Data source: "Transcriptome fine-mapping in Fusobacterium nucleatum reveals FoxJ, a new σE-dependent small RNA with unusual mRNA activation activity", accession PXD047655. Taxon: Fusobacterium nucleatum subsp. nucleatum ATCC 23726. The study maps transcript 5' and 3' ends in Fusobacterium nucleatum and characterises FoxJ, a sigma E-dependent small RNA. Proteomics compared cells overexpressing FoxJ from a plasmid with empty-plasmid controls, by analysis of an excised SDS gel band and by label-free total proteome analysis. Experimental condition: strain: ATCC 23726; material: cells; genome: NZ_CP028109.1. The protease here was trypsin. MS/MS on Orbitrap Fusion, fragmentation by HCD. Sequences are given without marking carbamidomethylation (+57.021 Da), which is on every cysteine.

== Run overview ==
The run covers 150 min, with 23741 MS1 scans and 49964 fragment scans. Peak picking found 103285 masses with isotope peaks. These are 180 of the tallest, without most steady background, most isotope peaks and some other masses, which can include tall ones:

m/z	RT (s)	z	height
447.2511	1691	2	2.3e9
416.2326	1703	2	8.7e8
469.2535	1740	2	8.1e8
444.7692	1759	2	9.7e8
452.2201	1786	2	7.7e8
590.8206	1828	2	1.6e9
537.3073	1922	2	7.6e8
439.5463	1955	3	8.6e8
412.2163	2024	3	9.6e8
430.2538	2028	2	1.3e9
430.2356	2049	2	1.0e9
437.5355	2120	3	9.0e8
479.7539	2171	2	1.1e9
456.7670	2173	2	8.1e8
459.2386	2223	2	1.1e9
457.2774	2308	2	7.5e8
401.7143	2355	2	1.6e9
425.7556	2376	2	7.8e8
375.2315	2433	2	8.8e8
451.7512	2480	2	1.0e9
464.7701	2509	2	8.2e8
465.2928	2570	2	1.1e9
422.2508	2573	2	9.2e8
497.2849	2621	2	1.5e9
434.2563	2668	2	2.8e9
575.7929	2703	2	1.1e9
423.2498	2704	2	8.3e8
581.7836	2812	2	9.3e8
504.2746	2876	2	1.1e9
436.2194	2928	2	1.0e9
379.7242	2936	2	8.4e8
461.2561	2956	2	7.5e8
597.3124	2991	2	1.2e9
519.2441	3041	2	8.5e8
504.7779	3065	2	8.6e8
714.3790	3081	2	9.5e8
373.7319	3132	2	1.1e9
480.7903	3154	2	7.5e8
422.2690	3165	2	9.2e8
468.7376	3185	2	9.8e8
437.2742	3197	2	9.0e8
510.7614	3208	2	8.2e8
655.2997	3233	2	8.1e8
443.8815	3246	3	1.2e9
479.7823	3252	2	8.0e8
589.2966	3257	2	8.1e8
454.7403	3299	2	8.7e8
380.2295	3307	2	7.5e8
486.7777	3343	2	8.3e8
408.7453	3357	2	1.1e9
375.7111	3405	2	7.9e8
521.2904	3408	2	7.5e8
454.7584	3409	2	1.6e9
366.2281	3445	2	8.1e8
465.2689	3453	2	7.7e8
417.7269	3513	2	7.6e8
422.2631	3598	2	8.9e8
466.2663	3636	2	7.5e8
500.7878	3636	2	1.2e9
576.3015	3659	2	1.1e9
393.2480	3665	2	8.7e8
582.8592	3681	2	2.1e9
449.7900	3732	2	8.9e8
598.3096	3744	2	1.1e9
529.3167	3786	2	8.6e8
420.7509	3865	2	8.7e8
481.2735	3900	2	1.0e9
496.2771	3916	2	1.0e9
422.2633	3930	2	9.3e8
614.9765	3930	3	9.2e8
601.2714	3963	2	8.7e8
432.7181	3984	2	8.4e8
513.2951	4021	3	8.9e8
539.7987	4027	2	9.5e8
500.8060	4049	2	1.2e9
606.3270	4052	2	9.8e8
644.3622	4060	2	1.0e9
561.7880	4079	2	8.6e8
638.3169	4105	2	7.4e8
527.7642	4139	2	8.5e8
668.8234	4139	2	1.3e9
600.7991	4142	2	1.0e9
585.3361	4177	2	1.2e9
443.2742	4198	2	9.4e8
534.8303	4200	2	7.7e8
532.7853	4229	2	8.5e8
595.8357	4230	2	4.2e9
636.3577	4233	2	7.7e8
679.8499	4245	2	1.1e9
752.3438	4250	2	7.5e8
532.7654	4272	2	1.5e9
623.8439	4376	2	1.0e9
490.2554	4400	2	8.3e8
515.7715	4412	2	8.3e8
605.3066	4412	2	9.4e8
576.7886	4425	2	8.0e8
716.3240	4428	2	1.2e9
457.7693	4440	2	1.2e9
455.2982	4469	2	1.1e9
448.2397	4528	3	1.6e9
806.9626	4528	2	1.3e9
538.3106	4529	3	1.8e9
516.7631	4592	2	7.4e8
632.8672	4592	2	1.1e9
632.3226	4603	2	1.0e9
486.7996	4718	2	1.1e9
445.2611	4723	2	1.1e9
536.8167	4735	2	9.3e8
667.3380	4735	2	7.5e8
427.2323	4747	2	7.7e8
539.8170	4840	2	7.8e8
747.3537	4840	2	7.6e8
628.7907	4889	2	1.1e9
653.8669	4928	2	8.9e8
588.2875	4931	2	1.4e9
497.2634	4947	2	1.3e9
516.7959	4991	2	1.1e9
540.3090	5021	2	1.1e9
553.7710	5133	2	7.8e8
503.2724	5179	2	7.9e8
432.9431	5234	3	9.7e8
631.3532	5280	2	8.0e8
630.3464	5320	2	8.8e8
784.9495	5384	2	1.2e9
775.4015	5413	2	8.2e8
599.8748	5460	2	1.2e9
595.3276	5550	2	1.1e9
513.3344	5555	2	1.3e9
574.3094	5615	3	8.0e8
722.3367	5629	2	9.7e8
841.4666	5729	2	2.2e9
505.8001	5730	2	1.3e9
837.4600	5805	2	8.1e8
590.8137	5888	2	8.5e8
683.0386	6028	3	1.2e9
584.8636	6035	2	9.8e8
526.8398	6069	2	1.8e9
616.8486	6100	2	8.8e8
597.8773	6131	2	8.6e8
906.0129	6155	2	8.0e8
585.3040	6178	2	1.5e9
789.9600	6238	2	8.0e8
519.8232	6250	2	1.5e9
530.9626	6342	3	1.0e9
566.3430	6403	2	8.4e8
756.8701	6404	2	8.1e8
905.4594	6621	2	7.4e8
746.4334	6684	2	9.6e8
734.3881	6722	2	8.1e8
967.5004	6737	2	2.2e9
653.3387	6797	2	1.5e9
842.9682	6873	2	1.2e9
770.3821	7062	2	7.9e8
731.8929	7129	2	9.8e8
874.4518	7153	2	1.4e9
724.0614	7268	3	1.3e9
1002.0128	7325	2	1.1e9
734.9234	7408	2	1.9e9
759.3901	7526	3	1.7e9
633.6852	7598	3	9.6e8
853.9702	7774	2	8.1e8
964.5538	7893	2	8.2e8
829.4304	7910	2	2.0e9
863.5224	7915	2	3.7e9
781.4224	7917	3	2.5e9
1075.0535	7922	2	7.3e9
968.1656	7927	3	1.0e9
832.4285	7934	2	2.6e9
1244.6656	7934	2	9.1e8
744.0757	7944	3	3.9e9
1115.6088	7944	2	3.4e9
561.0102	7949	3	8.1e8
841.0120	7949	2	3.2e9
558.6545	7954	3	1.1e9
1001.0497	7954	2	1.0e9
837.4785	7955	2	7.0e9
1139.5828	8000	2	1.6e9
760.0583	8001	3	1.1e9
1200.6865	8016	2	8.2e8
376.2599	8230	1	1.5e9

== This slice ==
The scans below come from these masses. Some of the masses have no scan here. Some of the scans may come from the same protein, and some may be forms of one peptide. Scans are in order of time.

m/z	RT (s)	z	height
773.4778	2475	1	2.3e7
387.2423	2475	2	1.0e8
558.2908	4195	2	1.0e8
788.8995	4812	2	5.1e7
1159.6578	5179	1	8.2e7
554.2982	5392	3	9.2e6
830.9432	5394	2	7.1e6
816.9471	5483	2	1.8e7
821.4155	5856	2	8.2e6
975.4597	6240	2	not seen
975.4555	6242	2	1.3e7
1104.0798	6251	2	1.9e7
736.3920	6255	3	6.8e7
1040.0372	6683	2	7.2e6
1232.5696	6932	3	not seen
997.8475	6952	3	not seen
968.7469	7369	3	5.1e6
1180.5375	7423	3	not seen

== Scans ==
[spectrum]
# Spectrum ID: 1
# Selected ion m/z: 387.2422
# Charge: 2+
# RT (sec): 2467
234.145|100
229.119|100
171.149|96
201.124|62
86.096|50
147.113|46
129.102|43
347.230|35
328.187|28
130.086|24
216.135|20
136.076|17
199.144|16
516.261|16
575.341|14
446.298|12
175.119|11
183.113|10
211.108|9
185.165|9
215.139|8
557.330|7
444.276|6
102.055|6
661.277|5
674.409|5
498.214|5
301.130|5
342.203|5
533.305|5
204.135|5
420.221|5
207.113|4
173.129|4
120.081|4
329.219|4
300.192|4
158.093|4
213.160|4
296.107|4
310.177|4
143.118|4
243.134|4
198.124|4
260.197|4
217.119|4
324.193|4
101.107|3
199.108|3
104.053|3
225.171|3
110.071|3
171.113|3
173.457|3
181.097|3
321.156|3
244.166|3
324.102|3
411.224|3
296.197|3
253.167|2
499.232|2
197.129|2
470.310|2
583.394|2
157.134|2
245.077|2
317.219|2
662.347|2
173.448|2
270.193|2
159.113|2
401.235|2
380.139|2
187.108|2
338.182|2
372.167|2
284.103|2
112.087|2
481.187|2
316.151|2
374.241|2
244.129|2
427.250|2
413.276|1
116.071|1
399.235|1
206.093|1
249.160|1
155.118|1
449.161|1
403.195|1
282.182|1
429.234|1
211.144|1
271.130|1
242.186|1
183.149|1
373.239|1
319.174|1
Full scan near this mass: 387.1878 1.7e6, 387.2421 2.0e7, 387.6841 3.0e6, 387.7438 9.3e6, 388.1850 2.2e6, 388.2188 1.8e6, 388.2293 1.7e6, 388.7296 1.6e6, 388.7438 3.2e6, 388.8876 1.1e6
Putative peptide: VVEVISK
Estimated confidence: high, 99%
Peak annotations: 147.113: y1, 234.145: y2, 347.230: y3, 446.298: y4, 575.341: y5, 674.409: y6, 199.144: b2, 328.187: b3, 129.102: y1-H2O, 130.086: y1-NH3, 216.135: y2-H2O, 217.119: y2-NH3, 329.219: y3-H2O, 215.139: y4-NH3^2, 557.330: y5-H2O, 310.177: b3-H2O, 171.149: a2, 300.192: a3, 173.129: internal-IS-CO, 183.113: internal-IS-H2O, 185.165: internal-VI-CO, 201.124: internal-IS, 211.108: internal-VE-H2O, 213.160: internal-VI, 229.119: internal-VE, 324.193: internal-EVI-H2O, 342.203: internal-EVI, 429.234: internal-EVIS, 86.096: immonium L/I, 101.107: immonium K, 102.055: immonium E

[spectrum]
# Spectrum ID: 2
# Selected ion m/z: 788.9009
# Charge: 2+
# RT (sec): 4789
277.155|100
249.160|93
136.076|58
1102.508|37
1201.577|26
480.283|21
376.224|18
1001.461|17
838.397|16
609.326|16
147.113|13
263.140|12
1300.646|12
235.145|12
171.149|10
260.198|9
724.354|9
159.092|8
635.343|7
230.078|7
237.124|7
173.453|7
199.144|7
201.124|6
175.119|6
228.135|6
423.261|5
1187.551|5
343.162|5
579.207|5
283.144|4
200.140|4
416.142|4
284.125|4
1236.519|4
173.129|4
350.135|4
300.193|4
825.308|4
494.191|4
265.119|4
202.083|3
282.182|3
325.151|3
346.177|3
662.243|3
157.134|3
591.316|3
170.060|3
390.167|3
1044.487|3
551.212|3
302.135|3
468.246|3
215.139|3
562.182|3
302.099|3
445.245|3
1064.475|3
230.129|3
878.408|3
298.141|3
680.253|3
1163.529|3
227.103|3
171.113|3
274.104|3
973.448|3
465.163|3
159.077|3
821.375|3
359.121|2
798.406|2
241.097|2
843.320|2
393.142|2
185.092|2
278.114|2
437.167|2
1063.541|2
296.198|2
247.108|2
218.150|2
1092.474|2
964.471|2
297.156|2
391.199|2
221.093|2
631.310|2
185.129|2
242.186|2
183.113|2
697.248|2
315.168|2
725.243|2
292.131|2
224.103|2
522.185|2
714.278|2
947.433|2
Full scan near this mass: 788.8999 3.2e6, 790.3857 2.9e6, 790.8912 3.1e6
Putative peptide: IYVVTYNDEGYIK
Estimated confidence: high, 99%
Peak annotations: 147.113: y1, 260.198: y2, 423.261: y3, 480.283: y4, 609.326: y5, 724.354: y6, 838.397: y7, 1001.461: y8, 1102.508: y9, 1201.577: y10, 1300.646: y11, 277.155: b2, 376.224: b3, 242.186: y2-H2O, 591.316: y5-H2O, 821.375: y7-NH3, 249.160: a2, 171.149: internal-VV-CO, 173.129: internal-VT-CO, 183.113: internal-VT-H2O, 199.144: internal-VV, 201.124: internal-VT, 202.083: internal-ND-CO, 221.093: internal-GY, 230.078: internal-ND, 235.145: internal-YV-CO, 237.124: internal-TY-CO, 247.108: internal-TY-H2O, 263.140: internal-YV, 265.119: internal-TY, 278.114: internal-YN, 282.182: internal-VVT-H2O, 300.193: internal-VVT, 302.099: internal-DEG, 350.135: internal-EGY, 359.121: internal-NDE, 393.142: internal-YND, 416.142: internal-NDEG, 465.163: internal-DEGY, 494.191: internal-TYND, 522.185: internal-YNDE, 136.076: immonium Y

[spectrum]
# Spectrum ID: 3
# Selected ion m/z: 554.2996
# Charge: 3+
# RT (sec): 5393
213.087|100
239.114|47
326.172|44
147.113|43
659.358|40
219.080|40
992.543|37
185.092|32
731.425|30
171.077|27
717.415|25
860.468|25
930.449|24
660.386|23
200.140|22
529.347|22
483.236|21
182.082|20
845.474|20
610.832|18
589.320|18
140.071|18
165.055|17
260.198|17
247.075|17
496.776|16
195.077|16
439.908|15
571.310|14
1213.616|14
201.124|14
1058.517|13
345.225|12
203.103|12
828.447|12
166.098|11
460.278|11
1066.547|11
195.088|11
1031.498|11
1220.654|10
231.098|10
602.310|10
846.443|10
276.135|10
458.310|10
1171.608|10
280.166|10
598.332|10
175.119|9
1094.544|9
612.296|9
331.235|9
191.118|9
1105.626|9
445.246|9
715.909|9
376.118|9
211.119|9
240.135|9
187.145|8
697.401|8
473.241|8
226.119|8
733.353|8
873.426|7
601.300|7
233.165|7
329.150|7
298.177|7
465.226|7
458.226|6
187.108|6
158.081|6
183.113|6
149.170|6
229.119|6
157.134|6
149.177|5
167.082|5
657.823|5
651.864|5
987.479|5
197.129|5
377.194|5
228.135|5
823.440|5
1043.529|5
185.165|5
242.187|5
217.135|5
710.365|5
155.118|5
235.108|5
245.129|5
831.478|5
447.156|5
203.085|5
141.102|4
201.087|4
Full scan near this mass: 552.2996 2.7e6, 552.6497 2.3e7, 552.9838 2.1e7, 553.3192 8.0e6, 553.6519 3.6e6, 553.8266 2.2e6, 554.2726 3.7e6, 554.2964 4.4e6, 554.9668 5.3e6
Putative peptide: ETLPDIFQKEEAIK
Estimated confidence: high, 99%
Peak annotations: 147.113: y1, 260.198: y2, 331.235: y3, 460.278: y4, 589.320: y5, 717.415: y6, 845.474: y7, 992.543: y8, 496.776: y8^2, 1105.626: y9, 1220.654: y10, 610.832: y10^2, 659.358: y11^2, 439.908: y11^3, 231.098: b2, 242.187: y2-H2O, 571.310: y5-H2O, 828.447: y7-NH3, 213.087: b2-H2O, 326.172: b3-H2O, 203.103: a2, 458.226: internal-KEEA, 473.241: internal-PDIF, 601.300: internal-PDIFQ

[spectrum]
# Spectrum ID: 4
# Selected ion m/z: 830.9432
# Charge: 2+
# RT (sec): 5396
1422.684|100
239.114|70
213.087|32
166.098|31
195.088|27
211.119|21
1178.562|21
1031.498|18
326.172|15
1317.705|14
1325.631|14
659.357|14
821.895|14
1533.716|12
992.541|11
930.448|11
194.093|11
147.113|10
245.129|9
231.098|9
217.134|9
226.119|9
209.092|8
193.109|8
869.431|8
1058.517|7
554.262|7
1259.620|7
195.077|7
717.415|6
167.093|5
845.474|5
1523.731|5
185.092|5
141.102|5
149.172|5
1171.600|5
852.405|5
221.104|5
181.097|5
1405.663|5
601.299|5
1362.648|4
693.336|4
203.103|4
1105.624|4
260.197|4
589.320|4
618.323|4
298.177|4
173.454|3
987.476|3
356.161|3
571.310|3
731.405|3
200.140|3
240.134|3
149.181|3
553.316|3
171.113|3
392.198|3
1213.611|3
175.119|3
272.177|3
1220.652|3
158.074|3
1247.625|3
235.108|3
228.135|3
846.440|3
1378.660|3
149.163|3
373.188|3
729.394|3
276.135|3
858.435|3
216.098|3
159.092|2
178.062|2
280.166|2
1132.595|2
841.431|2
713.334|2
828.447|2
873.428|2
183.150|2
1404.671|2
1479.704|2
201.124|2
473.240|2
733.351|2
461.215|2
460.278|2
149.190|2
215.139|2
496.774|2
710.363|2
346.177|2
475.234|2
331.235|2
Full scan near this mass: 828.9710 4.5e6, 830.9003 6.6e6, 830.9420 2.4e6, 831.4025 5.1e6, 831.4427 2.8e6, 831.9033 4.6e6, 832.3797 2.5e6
The same neutral mass as scan 3, at another charge and at about the same time. The peaks in common include scan 3's y5, y6, y7, y8, y8^2, y9, y10 and y11^2.
Putative peptide: ETLPDIFQKEEAIK
Estimated confidence: high, 99%
Peak annotations: 147.113: y1, 260.197: y2, 331.235: y3, 460.278: y4, 589.320: y5, 717.415: y6, 845.474: y7, 992.541: y8, 496.774: y8^2, 1105.624: y9, 553.316: y9^2, 1220.652: y10, 1317.705: y11, 659.357: y11^2, 231.098: b2, 571.310: y5-H2O, 828.447: y7-NH3, 213.087: b2-H2O, 326.172: b3-H2O, 203.103: a2, 473.240: internal-PDIF, 601.299: internal-PDIFQ, 729.394: internal-PDIFQK

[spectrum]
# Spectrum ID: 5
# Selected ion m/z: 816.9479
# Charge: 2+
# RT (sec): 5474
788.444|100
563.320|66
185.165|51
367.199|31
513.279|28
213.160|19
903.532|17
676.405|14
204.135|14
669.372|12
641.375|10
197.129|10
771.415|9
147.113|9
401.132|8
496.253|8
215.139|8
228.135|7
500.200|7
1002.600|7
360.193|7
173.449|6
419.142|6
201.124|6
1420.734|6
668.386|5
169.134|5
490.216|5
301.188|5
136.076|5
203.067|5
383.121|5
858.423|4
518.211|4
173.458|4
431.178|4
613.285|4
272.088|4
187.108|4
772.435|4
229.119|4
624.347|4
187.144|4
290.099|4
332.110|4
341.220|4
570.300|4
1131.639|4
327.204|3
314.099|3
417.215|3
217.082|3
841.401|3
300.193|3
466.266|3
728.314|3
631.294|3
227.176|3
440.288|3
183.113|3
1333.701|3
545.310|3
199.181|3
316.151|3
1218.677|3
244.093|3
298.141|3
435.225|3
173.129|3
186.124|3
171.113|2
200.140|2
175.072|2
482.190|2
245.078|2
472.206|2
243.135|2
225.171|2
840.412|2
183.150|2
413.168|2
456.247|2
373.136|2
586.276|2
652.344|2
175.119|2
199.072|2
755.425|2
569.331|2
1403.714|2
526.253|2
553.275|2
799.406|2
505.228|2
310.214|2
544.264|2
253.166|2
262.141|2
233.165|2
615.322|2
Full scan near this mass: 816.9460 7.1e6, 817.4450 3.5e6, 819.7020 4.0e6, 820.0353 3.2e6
Putative peptide: IVSN(deam)SEVLNLPVYGK
Estimated confidence: high, 99%
Peak annotations: 147.113: y1, 204.135: y2, 367.199: y3, 466.266: y4, 563.320: y5, 676.405: y6, 903.532: y8, 1002.600: y9, 1131.639: y10, 1218.677: y11, 1333.701: y12, 1420.734: y13, 213.160: b2, 300.193: b3, 631.294: b6, 186.124: y2-H2O, 187.108: y2-NH3, 1403.714: y13-NH3, 613.285: b6-H2O, 185.165: a2, 272.088: internal-SN(deam)S-H2O, 290.099: internal-SN(deam)S, 298.141: internal-SEV-H2O, 310.214: internal-LPV, 314.099: internal-N(deam)SE-H2O, 316.151: internal-SEV, 327.204: internal-VLN, 332.110: internal-N(deam)SE, 341.220: internal-LNL, 360.193: internal-PVY, 417.215: internal-PVYG, 419.142: internal-SN(deam)SE, 431.178: internal-N(deam)SEV, 440.288: internal-VLNL, 456.247: internal-EVLN, 136.076: immonium Y

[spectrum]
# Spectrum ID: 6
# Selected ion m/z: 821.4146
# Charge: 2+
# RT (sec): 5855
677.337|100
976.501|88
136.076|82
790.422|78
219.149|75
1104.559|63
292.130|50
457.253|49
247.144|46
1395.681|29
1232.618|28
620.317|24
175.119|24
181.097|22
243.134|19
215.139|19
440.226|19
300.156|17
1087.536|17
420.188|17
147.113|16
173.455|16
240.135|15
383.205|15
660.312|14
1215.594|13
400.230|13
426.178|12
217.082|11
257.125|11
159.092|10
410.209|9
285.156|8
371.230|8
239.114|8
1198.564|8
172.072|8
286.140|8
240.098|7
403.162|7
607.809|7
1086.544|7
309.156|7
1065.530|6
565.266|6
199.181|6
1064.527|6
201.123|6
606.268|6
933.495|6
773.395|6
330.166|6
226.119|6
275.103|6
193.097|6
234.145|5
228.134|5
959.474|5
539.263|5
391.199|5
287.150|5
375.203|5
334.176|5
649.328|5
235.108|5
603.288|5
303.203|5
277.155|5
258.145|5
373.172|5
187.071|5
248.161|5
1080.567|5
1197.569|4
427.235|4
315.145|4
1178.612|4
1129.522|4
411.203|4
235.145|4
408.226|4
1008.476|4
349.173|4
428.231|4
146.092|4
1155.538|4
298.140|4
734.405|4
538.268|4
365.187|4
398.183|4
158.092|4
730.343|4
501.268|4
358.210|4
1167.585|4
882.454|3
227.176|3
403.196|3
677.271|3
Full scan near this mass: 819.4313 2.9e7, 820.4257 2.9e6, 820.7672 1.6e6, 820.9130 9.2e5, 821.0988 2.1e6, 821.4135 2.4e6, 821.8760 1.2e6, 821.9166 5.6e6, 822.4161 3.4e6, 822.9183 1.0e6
Putative peptide: FVYQQWLGYGPQR
Estimated confidence: high, 99%
Peak annotations: 175.119: y1, 400.230: y3, 457.253: y4, 620.317: y5, 677.337: y6, 790.422: y7, 976.501: y8, 1104.559: y9, 1232.618: y10, 1395.681: y11, 247.144: b2, 410.209: b3, 538.268: b4, 158.092: y1-NH3, 383.205: y3-NH3, 440.226: y4-NH3, 603.288: y5-NH3, 660.312: y6-NH3, 773.395: y7-NH3, 959.474: y8-NH3, 1087.536: y9-NH3, 1215.594: y10-NH3, 219.149: a2, 226.119: internal-PQ, 257.125: internal-QQ, 287.150: internal-QW-CO, 292.130: internal-YQ, 315.145: internal-QW, 334.176: internal-LGY, 391.199: internal-VYQ, 420.188: internal-YQQ, 428.231: internal-QWL, 606.268: internal-YQQW, 136.076: immonium Y, 159.092: immonium W

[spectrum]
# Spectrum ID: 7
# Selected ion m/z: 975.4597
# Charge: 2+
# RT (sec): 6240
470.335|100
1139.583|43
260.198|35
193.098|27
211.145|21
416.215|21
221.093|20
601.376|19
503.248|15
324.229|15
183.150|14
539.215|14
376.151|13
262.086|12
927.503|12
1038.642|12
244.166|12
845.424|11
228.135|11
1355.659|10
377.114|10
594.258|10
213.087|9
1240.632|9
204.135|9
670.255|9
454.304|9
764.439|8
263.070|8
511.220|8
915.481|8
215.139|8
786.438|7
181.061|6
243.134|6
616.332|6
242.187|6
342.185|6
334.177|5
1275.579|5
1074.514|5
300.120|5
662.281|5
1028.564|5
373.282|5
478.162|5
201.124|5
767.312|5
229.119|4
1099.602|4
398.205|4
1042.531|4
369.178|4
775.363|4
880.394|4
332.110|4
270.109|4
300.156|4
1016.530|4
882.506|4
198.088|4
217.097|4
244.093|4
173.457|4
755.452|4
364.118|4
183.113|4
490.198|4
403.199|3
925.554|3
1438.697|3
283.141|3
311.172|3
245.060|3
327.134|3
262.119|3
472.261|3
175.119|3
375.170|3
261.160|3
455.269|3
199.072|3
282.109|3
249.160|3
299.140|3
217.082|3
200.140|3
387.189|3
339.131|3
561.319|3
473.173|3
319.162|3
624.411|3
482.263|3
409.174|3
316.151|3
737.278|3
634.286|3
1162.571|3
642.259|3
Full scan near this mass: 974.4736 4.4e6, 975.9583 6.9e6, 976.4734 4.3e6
Putative peptide: GYLNM(ox)DTPDYYMPILK
Estimated confidence: high, 99%
Peak annotations: 260.198: y2, 373.282: y3, 470.335: y4, 601.376: y5, 764.439: y6, 927.503: y7, 1042.531: y8, 1139.583: y9, 1240.632: y10, 1355.659: y11, 221.093: b2, 334.177: b3, 242.187: y2-H2O, 1438.697: y12-CH4SO, 193.098: a2, 324.229: internal-PIL, 342.185: internal-MPI, 364.118: internal-M(ox)DT, 375.170: internal-LNM(ox), 376.151: internal-PDY, 377.114: internal-NM(ox)D, 455.269: internal-MPIL, 478.162: internal-NM(ox)DT, 490.198: internal-LNM(ox)D, 539.215: internal-PDYY, 670.255: internal-PDYYM, 767.312: internal-PDYYMP

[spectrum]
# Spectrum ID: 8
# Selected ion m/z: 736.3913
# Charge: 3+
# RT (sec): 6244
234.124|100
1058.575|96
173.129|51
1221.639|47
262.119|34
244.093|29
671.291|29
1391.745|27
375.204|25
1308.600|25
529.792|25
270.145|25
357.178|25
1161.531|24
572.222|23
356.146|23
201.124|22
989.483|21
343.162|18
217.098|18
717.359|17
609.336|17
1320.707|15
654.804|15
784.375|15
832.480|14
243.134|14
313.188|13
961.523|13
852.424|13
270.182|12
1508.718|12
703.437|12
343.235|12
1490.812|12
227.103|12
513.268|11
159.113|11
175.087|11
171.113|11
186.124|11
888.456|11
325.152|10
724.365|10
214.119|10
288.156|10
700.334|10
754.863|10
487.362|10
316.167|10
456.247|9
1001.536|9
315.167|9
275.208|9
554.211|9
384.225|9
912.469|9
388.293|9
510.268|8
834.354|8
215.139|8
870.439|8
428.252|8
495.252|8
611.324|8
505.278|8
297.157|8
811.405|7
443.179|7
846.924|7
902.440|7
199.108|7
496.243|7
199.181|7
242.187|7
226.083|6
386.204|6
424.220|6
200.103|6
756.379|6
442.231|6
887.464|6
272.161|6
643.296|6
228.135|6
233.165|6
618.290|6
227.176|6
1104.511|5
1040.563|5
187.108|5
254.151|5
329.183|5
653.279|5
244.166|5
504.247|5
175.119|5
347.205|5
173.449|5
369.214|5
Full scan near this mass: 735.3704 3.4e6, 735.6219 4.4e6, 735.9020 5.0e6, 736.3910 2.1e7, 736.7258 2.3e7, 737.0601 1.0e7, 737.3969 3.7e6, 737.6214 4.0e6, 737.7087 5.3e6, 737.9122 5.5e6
Putative peptide: NFIENVVAVYPEESEVLKK
Estimated confidence: high, 99%
Peak annotations: 275.208: y2, 388.293: y3, 487.362: y4, 703.437: y6, 832.480: y7, 961.523: y8, 1058.575: y9, 529.792: y9^2, 1221.639: y10, 611.324: y10^2, 1320.707: y11, 1391.745: y12, 1490.812: y13, 262.119: b2, 375.204: b3, 504.247: b4, 618.290: b5, 717.359: b6, 887.464: b8, 1040.563: y9-H2O, 700.334: b6-NH3, 870.439: b8-NH3, 234.124: a2, 347.205: a3, 270.182: internal-VVA, 313.188: internal-NVV, 325.152: internal-ENV-H2O, 343.162: internal-ENV, 356.146: internal-PEE, 384.225: internal-NVVA, 442.231: internal-ENVV, 443.179: internal-PEES, 456.247: internal-IENV, 572.222: internal-PEESE, 671.291: internal-PEESEV
Probably co-isolated: GGEILILDMGEPVK, charge 2, m/z 735.90; its peaks: 244.093: b3, 343.235: y3, 357.178: b4, 888.456: y8, 1001.536: y9

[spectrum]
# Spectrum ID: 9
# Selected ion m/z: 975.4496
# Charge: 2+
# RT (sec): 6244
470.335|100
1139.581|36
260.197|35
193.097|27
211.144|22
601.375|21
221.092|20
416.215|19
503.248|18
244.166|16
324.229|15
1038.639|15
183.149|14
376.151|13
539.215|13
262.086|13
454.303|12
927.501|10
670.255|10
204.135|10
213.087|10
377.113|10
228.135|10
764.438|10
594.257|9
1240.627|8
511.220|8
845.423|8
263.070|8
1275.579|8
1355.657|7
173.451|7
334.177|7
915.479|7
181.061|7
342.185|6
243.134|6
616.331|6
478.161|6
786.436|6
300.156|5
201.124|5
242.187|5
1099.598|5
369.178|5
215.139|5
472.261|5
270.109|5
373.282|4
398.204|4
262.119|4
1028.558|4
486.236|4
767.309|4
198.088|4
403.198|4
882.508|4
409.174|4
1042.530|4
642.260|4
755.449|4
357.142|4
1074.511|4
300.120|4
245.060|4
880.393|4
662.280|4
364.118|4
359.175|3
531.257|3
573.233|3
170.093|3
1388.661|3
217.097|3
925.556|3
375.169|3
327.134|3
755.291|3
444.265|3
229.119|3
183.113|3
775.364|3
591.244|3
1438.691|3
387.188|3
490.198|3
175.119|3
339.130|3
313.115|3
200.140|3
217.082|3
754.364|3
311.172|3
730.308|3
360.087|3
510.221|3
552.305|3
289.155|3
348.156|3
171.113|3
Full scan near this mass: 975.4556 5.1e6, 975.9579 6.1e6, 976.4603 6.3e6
Same precursor as scan 7 and at about the same time. The peaks in common include scan 7's y4, y5, y6, y7, y8, y9, y10 and y11.
Putative peptide: GYLNM(ox)DTPDYYMPILK
Estimated confidence: fairly high, 90%
Peak annotations: 260.197: y2, 373.282: y3, 470.335: y4, 601.375: y5, 764.438: y6, 927.501: y7, 1042.530: y8, 1139.581: y9, 1240.627: y10, 1355.657: y11, 221.092: b2, 334.177: b3, 242.187: y2-H2O, 1438.691: y12-CH4SO, 531.257: b5-CH4SO, 193.097: a2, 324.229: internal-PIL, 342.185: internal-MPI, 364.118: internal-M(ox)DT, 375.169: internal-LNM(ox), 376.151: internal-PDY, 377.113: internal-NM(ox)D, 478.161: internal-NM(ox)DT, 490.198: internal-LNM(ox)D, 539.215: internal-PDYY, 670.255: internal-PDYYM, 767.309: internal-PDYYMP

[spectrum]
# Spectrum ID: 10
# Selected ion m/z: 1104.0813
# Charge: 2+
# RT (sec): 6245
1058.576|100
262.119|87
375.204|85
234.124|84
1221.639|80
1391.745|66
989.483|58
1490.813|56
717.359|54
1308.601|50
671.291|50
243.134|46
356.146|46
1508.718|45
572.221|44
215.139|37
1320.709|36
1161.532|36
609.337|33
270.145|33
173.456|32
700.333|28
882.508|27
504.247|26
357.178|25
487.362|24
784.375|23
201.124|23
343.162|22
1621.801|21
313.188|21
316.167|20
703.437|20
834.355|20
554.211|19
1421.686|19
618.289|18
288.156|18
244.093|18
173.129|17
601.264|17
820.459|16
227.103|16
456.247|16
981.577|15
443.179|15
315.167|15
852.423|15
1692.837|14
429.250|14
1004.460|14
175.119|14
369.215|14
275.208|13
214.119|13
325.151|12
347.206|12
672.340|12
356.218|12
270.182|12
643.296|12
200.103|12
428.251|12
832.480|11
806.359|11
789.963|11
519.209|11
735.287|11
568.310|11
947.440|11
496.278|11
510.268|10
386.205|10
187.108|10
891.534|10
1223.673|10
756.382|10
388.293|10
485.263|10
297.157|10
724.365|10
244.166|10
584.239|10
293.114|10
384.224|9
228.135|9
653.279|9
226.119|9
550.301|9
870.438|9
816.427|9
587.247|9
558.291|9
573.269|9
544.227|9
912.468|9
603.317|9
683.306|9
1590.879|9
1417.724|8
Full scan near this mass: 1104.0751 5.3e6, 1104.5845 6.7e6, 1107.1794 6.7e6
Same neutral mass as scan 8, in a different charge state and at about the same time. Shared peaks include that scan's y4, y6, y7, y9, y10, y11, y12 and y13.
Putative peptide: NFIENVVAVYPEESEVLKK
Estimated confidence: high, 99%
Peak annotations: 275.208: y2, 388.293: y3, 487.362: y4, 703.437: y6, 832.480: y7, 1058.576: y9, 1221.639: y10, 1320.709: y11, 1391.745: y12, 1490.813: y13, 262.119: b2, 375.204: b3, 504.247: b4, 618.289: b5, 717.359: b6, 816.427: b7, 601.264: b5-NH3, 700.333: b6-NH3, 870.438: b8-NH3, 234.124: a2, 347.206: a3, 270.182: internal-VVA, 313.188: internal-NVV, 325.151: internal-ENV-H2O, 343.162: internal-ENV, 356.146: internal-PEE, 357.178: internal-IEN, 384.224: internal-NVVA, 443.179: internal-PEES, 456.247: internal-IENV, 519.209: internal-YPEE, 572.221: internal-PEESE, 671.291: internal-PEESEV

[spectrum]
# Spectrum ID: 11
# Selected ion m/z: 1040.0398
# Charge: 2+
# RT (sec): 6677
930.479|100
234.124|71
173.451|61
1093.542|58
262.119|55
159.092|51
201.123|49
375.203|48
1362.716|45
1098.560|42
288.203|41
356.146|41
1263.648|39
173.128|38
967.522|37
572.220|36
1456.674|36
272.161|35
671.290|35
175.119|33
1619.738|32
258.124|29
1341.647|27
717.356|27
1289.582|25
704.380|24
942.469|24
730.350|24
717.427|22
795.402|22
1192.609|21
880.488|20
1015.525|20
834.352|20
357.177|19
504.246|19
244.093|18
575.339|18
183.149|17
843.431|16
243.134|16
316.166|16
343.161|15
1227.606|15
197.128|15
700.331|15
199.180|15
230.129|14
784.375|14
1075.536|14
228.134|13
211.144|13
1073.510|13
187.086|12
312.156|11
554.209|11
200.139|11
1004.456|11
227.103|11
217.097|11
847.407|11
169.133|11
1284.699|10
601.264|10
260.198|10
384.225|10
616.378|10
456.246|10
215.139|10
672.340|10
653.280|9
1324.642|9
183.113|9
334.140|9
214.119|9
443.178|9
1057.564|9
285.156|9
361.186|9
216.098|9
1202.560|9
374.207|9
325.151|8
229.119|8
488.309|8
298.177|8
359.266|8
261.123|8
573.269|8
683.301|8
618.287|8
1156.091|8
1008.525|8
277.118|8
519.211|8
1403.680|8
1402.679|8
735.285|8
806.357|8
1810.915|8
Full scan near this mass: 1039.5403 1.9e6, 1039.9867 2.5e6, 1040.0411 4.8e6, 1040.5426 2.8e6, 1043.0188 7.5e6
Relative to scan 10, this peptide measures about 128.08 Da lighter. Recurring here: that scan's b2, b3, b4, b5 and b6. Shifted by that mass: that scan's y7 to 704.380 (y6 here), y9 to 930.479 (y8 here), y10 to 1093.542 (y9 here), y11 to 1192.609 (y10 here), y12 to 1263.648 (y11 here).
Putative peptide: NFIENVVAVYPEESEVLK
Estimated confidence: high, 99%
Peak annotations: 260.198: y2, 359.266: y3, 488.309: y4, 575.339: y5, 704.380: y6, 930.479: y8, 1093.542: y9, 1192.609: y10, 1263.648: y11, 1362.716: y12, 262.119: b2, 375.203: b3, 504.246: b4, 618.287: b5, 717.356: b6, 1075.536: y9-H2O, 601.264: b5-NH3, 700.331: b6-NH3, 234.124: a2, 325.151: internal-ENV-H2O, 343.161: internal-ENV, 356.146: internal-PEE, 357.177: internal-IEN, 384.225: internal-NVVA, 443.178: internal-PEES, 456.246: internal-IENV, 519.211: internal-YPEE, 572.220: internal-PEESE, 671.290: internal-PEESEV

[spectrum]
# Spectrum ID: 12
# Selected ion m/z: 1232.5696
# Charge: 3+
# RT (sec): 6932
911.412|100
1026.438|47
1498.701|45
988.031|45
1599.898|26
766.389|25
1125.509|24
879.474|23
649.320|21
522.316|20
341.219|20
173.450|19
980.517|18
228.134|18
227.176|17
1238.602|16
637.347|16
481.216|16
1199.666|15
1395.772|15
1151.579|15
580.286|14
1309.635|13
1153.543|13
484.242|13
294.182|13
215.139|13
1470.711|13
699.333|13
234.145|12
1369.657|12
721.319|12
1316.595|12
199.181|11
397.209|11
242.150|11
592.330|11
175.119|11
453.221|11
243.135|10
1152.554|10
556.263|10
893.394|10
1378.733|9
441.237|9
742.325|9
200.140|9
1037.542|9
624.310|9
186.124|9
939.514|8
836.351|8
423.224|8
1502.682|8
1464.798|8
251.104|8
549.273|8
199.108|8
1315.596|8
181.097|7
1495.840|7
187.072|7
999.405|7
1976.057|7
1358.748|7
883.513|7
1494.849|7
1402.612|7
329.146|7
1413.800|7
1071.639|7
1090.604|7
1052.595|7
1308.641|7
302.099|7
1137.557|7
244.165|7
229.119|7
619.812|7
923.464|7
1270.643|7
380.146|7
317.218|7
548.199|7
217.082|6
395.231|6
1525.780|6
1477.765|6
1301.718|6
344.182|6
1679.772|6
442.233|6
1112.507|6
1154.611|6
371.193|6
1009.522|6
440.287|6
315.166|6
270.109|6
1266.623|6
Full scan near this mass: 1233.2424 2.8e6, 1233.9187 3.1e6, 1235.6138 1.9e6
Putative peptide: RSFFVEITGNSMEPTLEDGEFALVDPDNTSYSK
Estimated confidence: high, 99%
Peak annotations: 234.145: y2, 397.209: y3, 199.108: y3^2, 484.242: y4, 699.333: y6, 911.412: y8, 1026.438: y9, 1125.509: y10, 1309.635: y12, 637.347: b5, 766.389: b6, 879.474: b7, 980.517: b8, 1037.542: b9, 1151.579: b10, 619.812: b11^2, 1369.657: b12, 1498.701: b13, 893.394: y8-H2O, 1679.772: b15-NH3, 1470.711: a13, 302.099: internal-EDG, 344.182: internal-EIT, 441.237: internal-EPTL, 556.263: internal-PTLED

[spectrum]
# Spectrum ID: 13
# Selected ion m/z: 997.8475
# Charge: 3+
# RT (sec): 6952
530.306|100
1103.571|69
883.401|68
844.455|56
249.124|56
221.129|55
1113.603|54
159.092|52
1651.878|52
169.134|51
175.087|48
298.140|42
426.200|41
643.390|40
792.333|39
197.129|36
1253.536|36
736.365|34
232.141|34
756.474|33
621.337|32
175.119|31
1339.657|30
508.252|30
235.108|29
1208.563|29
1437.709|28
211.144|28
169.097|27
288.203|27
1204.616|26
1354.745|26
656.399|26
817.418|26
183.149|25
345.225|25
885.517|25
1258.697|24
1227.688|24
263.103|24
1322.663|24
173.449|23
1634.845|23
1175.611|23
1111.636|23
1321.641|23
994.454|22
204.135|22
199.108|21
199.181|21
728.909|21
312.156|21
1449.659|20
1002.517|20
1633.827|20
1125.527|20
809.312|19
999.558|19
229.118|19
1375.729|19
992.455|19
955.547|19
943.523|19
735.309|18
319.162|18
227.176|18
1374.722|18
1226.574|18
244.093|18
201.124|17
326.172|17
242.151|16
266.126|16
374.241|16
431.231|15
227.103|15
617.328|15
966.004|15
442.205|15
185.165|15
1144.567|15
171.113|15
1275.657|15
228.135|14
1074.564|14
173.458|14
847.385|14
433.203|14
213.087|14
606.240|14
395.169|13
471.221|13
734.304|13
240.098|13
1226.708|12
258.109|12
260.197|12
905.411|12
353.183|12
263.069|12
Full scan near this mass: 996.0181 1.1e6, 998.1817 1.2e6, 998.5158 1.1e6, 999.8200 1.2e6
Putative peptide: not identified
Several fragments fit a peptide of similar m/z: HQEIIDM(ox)IETLPAEQLNNELIGQLGR, charge 3, m/z 997.51; its peaks: 175.119: y1, 232.141: y2, 266.126: b2, 345.225: y3, 395.169: b3, 508.252: b4, 530.306: y5, 621.337: b5, 643.390: y6, 736.365: b6, 756.474: y7, 883.401: b7, 885.517: y8, 999.558: y9, 1113.603: y10, 1125.527: b9, 1226.574: b10, 1339.657: b11, 1354.745: y12, 1651.878: y15

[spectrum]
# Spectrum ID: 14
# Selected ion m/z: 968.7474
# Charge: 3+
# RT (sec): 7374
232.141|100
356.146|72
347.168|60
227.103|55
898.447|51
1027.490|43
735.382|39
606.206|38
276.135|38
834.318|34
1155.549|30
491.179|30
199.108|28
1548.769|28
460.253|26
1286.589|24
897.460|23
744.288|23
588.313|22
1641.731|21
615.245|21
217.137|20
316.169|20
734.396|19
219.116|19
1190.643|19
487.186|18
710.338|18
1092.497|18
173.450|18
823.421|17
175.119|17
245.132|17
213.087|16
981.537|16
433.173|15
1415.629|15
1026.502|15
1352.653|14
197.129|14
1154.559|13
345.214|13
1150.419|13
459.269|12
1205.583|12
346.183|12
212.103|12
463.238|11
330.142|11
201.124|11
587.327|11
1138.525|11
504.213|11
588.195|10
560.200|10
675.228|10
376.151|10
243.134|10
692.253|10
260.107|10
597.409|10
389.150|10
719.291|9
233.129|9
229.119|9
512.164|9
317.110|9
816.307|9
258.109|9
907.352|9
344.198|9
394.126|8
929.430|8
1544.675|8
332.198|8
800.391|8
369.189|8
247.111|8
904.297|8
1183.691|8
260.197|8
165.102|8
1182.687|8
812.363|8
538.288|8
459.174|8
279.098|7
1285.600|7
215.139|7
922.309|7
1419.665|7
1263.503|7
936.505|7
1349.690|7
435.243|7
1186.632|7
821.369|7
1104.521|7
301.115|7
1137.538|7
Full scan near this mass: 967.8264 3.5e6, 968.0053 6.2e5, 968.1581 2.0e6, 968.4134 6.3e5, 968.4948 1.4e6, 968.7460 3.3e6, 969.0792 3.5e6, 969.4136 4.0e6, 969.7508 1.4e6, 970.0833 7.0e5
Putative peptide: SDNPDYDDIDIPEEMQEYFQIN(deam)GR
Estimated confidence: high, 99%
Peak annotations: 175.119: y1, 232.141: y2, 347.168: y3, 460.253: y4, 588.313: y5, 735.382: y6, 898.447: y7, 1027.490: y8, 1155.549: y9, 1286.589: y10, 1415.629: y11, 1544.675: y12, 1641.731: y13, 821.369: y13^2, 317.110: b3, 692.253: b6, 922.309: b8, 1150.419: b10, 1263.503: b11, 330.142: y3-NH3, 1137.538: y9-H2O, 1138.525: y9-NH3, 812.363: y13-H2O^2, 512.164: b5-NH3, 675.228: b6-NH3, 904.297: b8-H2O, 356.146: internal-PEE, 376.151: internal-PDY, 389.150: internal-EMQ, 394.126: internal-DYD, 459.174: internal-DDID, 487.186: internal-PEEM, 491.179: internal-PDYD, 606.206: internal-PDYDD, 615.245: internal-PEEMQ, 719.291: internal-PDYDDI, 744.288: internal-PEEMQE

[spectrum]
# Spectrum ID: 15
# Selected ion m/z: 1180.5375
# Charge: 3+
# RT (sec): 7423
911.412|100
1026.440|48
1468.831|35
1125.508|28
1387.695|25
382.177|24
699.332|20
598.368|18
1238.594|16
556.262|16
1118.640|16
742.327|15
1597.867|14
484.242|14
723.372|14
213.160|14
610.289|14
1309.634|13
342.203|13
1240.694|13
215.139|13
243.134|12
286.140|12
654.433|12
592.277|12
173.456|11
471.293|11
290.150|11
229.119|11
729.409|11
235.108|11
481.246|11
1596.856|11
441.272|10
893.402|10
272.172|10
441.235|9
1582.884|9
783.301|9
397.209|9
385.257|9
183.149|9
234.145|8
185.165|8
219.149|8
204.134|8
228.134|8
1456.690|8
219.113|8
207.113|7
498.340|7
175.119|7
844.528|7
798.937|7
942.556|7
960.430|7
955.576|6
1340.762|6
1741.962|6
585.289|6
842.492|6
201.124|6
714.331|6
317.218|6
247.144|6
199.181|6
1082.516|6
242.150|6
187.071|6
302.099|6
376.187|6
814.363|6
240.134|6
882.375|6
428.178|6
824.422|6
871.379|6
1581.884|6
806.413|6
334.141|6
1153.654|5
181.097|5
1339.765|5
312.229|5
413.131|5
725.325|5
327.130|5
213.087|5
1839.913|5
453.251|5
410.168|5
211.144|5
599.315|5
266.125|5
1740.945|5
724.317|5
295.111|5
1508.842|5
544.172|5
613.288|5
Relative to scan 12, the neutral mass is about 156.10 Da lighter. The peaks in common include that scan's y2, y3, y4, y6, y8, y9, y10 and y12. Moved by the same mass: scan 12's b5 to 481.246 (b4 here), b6 to 610.289 (b5 here), b7 to 723.372 (b6 here), b8 to 824.422 (b7 here).
Putative peptide: SFFVEITGNSMEPTLEDGEFALVDPDNTSYSK
Estimated confidence: high, 99%
Peak annotations: 234.145: y2, 397.209: y3, 484.242: y4, 585.289: y5, 699.332: y6, 814.363: y7, 911.412: y8, 1026.440: y9, 1125.508: y10, 1238.594: y11, 1309.634: y12, 1456.690: y13, 235.108: b2, 382.177: b3, 481.246: b4, 610.289: b5, 723.372: b6, 824.422: b7, 1082.516: b10, 893.402: y8-H2O, 592.277: b5-H2O, 806.413: b7-H2O, 207.113: a2, 453.251: a4, 302.099: internal-EDG, 327.130: internal-PDN, 334.141: internal-GEF, 342.203: internal-VEI, 376.187: internal-FVE, 428.178: internal-PDNT, 441.235: internal-EPTL, 556.262: internal-PTLED, 613.288: internal-PTLEDG

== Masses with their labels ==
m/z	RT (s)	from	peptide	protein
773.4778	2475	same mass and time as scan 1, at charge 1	VVEVISK	Peptidase S24-like protein (D5RB82)
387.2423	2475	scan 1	VVEVISK	Peptidase S24-like protein (D5RB82)
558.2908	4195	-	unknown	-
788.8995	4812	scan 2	IYVVTYNDEGYIK	Peptidase S24-like protein (D5RB82)
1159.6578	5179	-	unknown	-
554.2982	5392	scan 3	ETLPDIFQKEEAIK	Peptidase S24-like protein (D5RB82)
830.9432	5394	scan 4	ETLPDIFQKEEAIK	Peptidase S24-like protein (D5RB82)
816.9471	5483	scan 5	IVSN(deam)SEVLNLPVYGK	Peptidase S24-like protein (D5RB82)
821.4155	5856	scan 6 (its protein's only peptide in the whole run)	FVYQQWLGYGPQR	Glycosyltransferase, group 2 family protein (D5RFS9) (rests on one peptide)
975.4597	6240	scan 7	GYLNM(ox)DTPDYYMPILK	Peptidase S24-like protein (D5RB82)
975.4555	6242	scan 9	GYLNM(ox)DTPDYYMPILK	Peptidase S24-like protein (D5RB82)
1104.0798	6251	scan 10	NFIENVVAVYPEESEVLKK	Peptidase S24-like protein (D5RB82)
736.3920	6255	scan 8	NFIENVVAVYPEESEVLKK	Peptidase S24-like protein (D5RB82)
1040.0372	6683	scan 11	NFIENVVAVYPEESEVLK	Peptidase S24-like protein (D5RB82)
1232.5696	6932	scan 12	RSFFVEITGNSMEPTLEDGEFALVDPDNTSYSK	Peptidase S24-like protein (D5RB82)
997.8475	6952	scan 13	unknown	-
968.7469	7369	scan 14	SDNPDYDDIDIPEEMQEYFQIN(deam)GR	Peptidase S24-like protein (D5RB82)
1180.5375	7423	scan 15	SFFVEITGNSMEPTLEDGEFALVDPDNTSYSK	Peptidase S24-like protein (D5RB82)

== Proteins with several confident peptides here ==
- Scans 1, 2, 3, 4, 5, 7, 8, 9, 10, 11, 12, 14 and 15: 10 peptides of Peptidase S24-like protein (HMPREF0397_0467, D5RB82). These scans cover residues 45-63, 68-96, 102-117, 123-155, 158-170 and 185-215 of its 219 residues.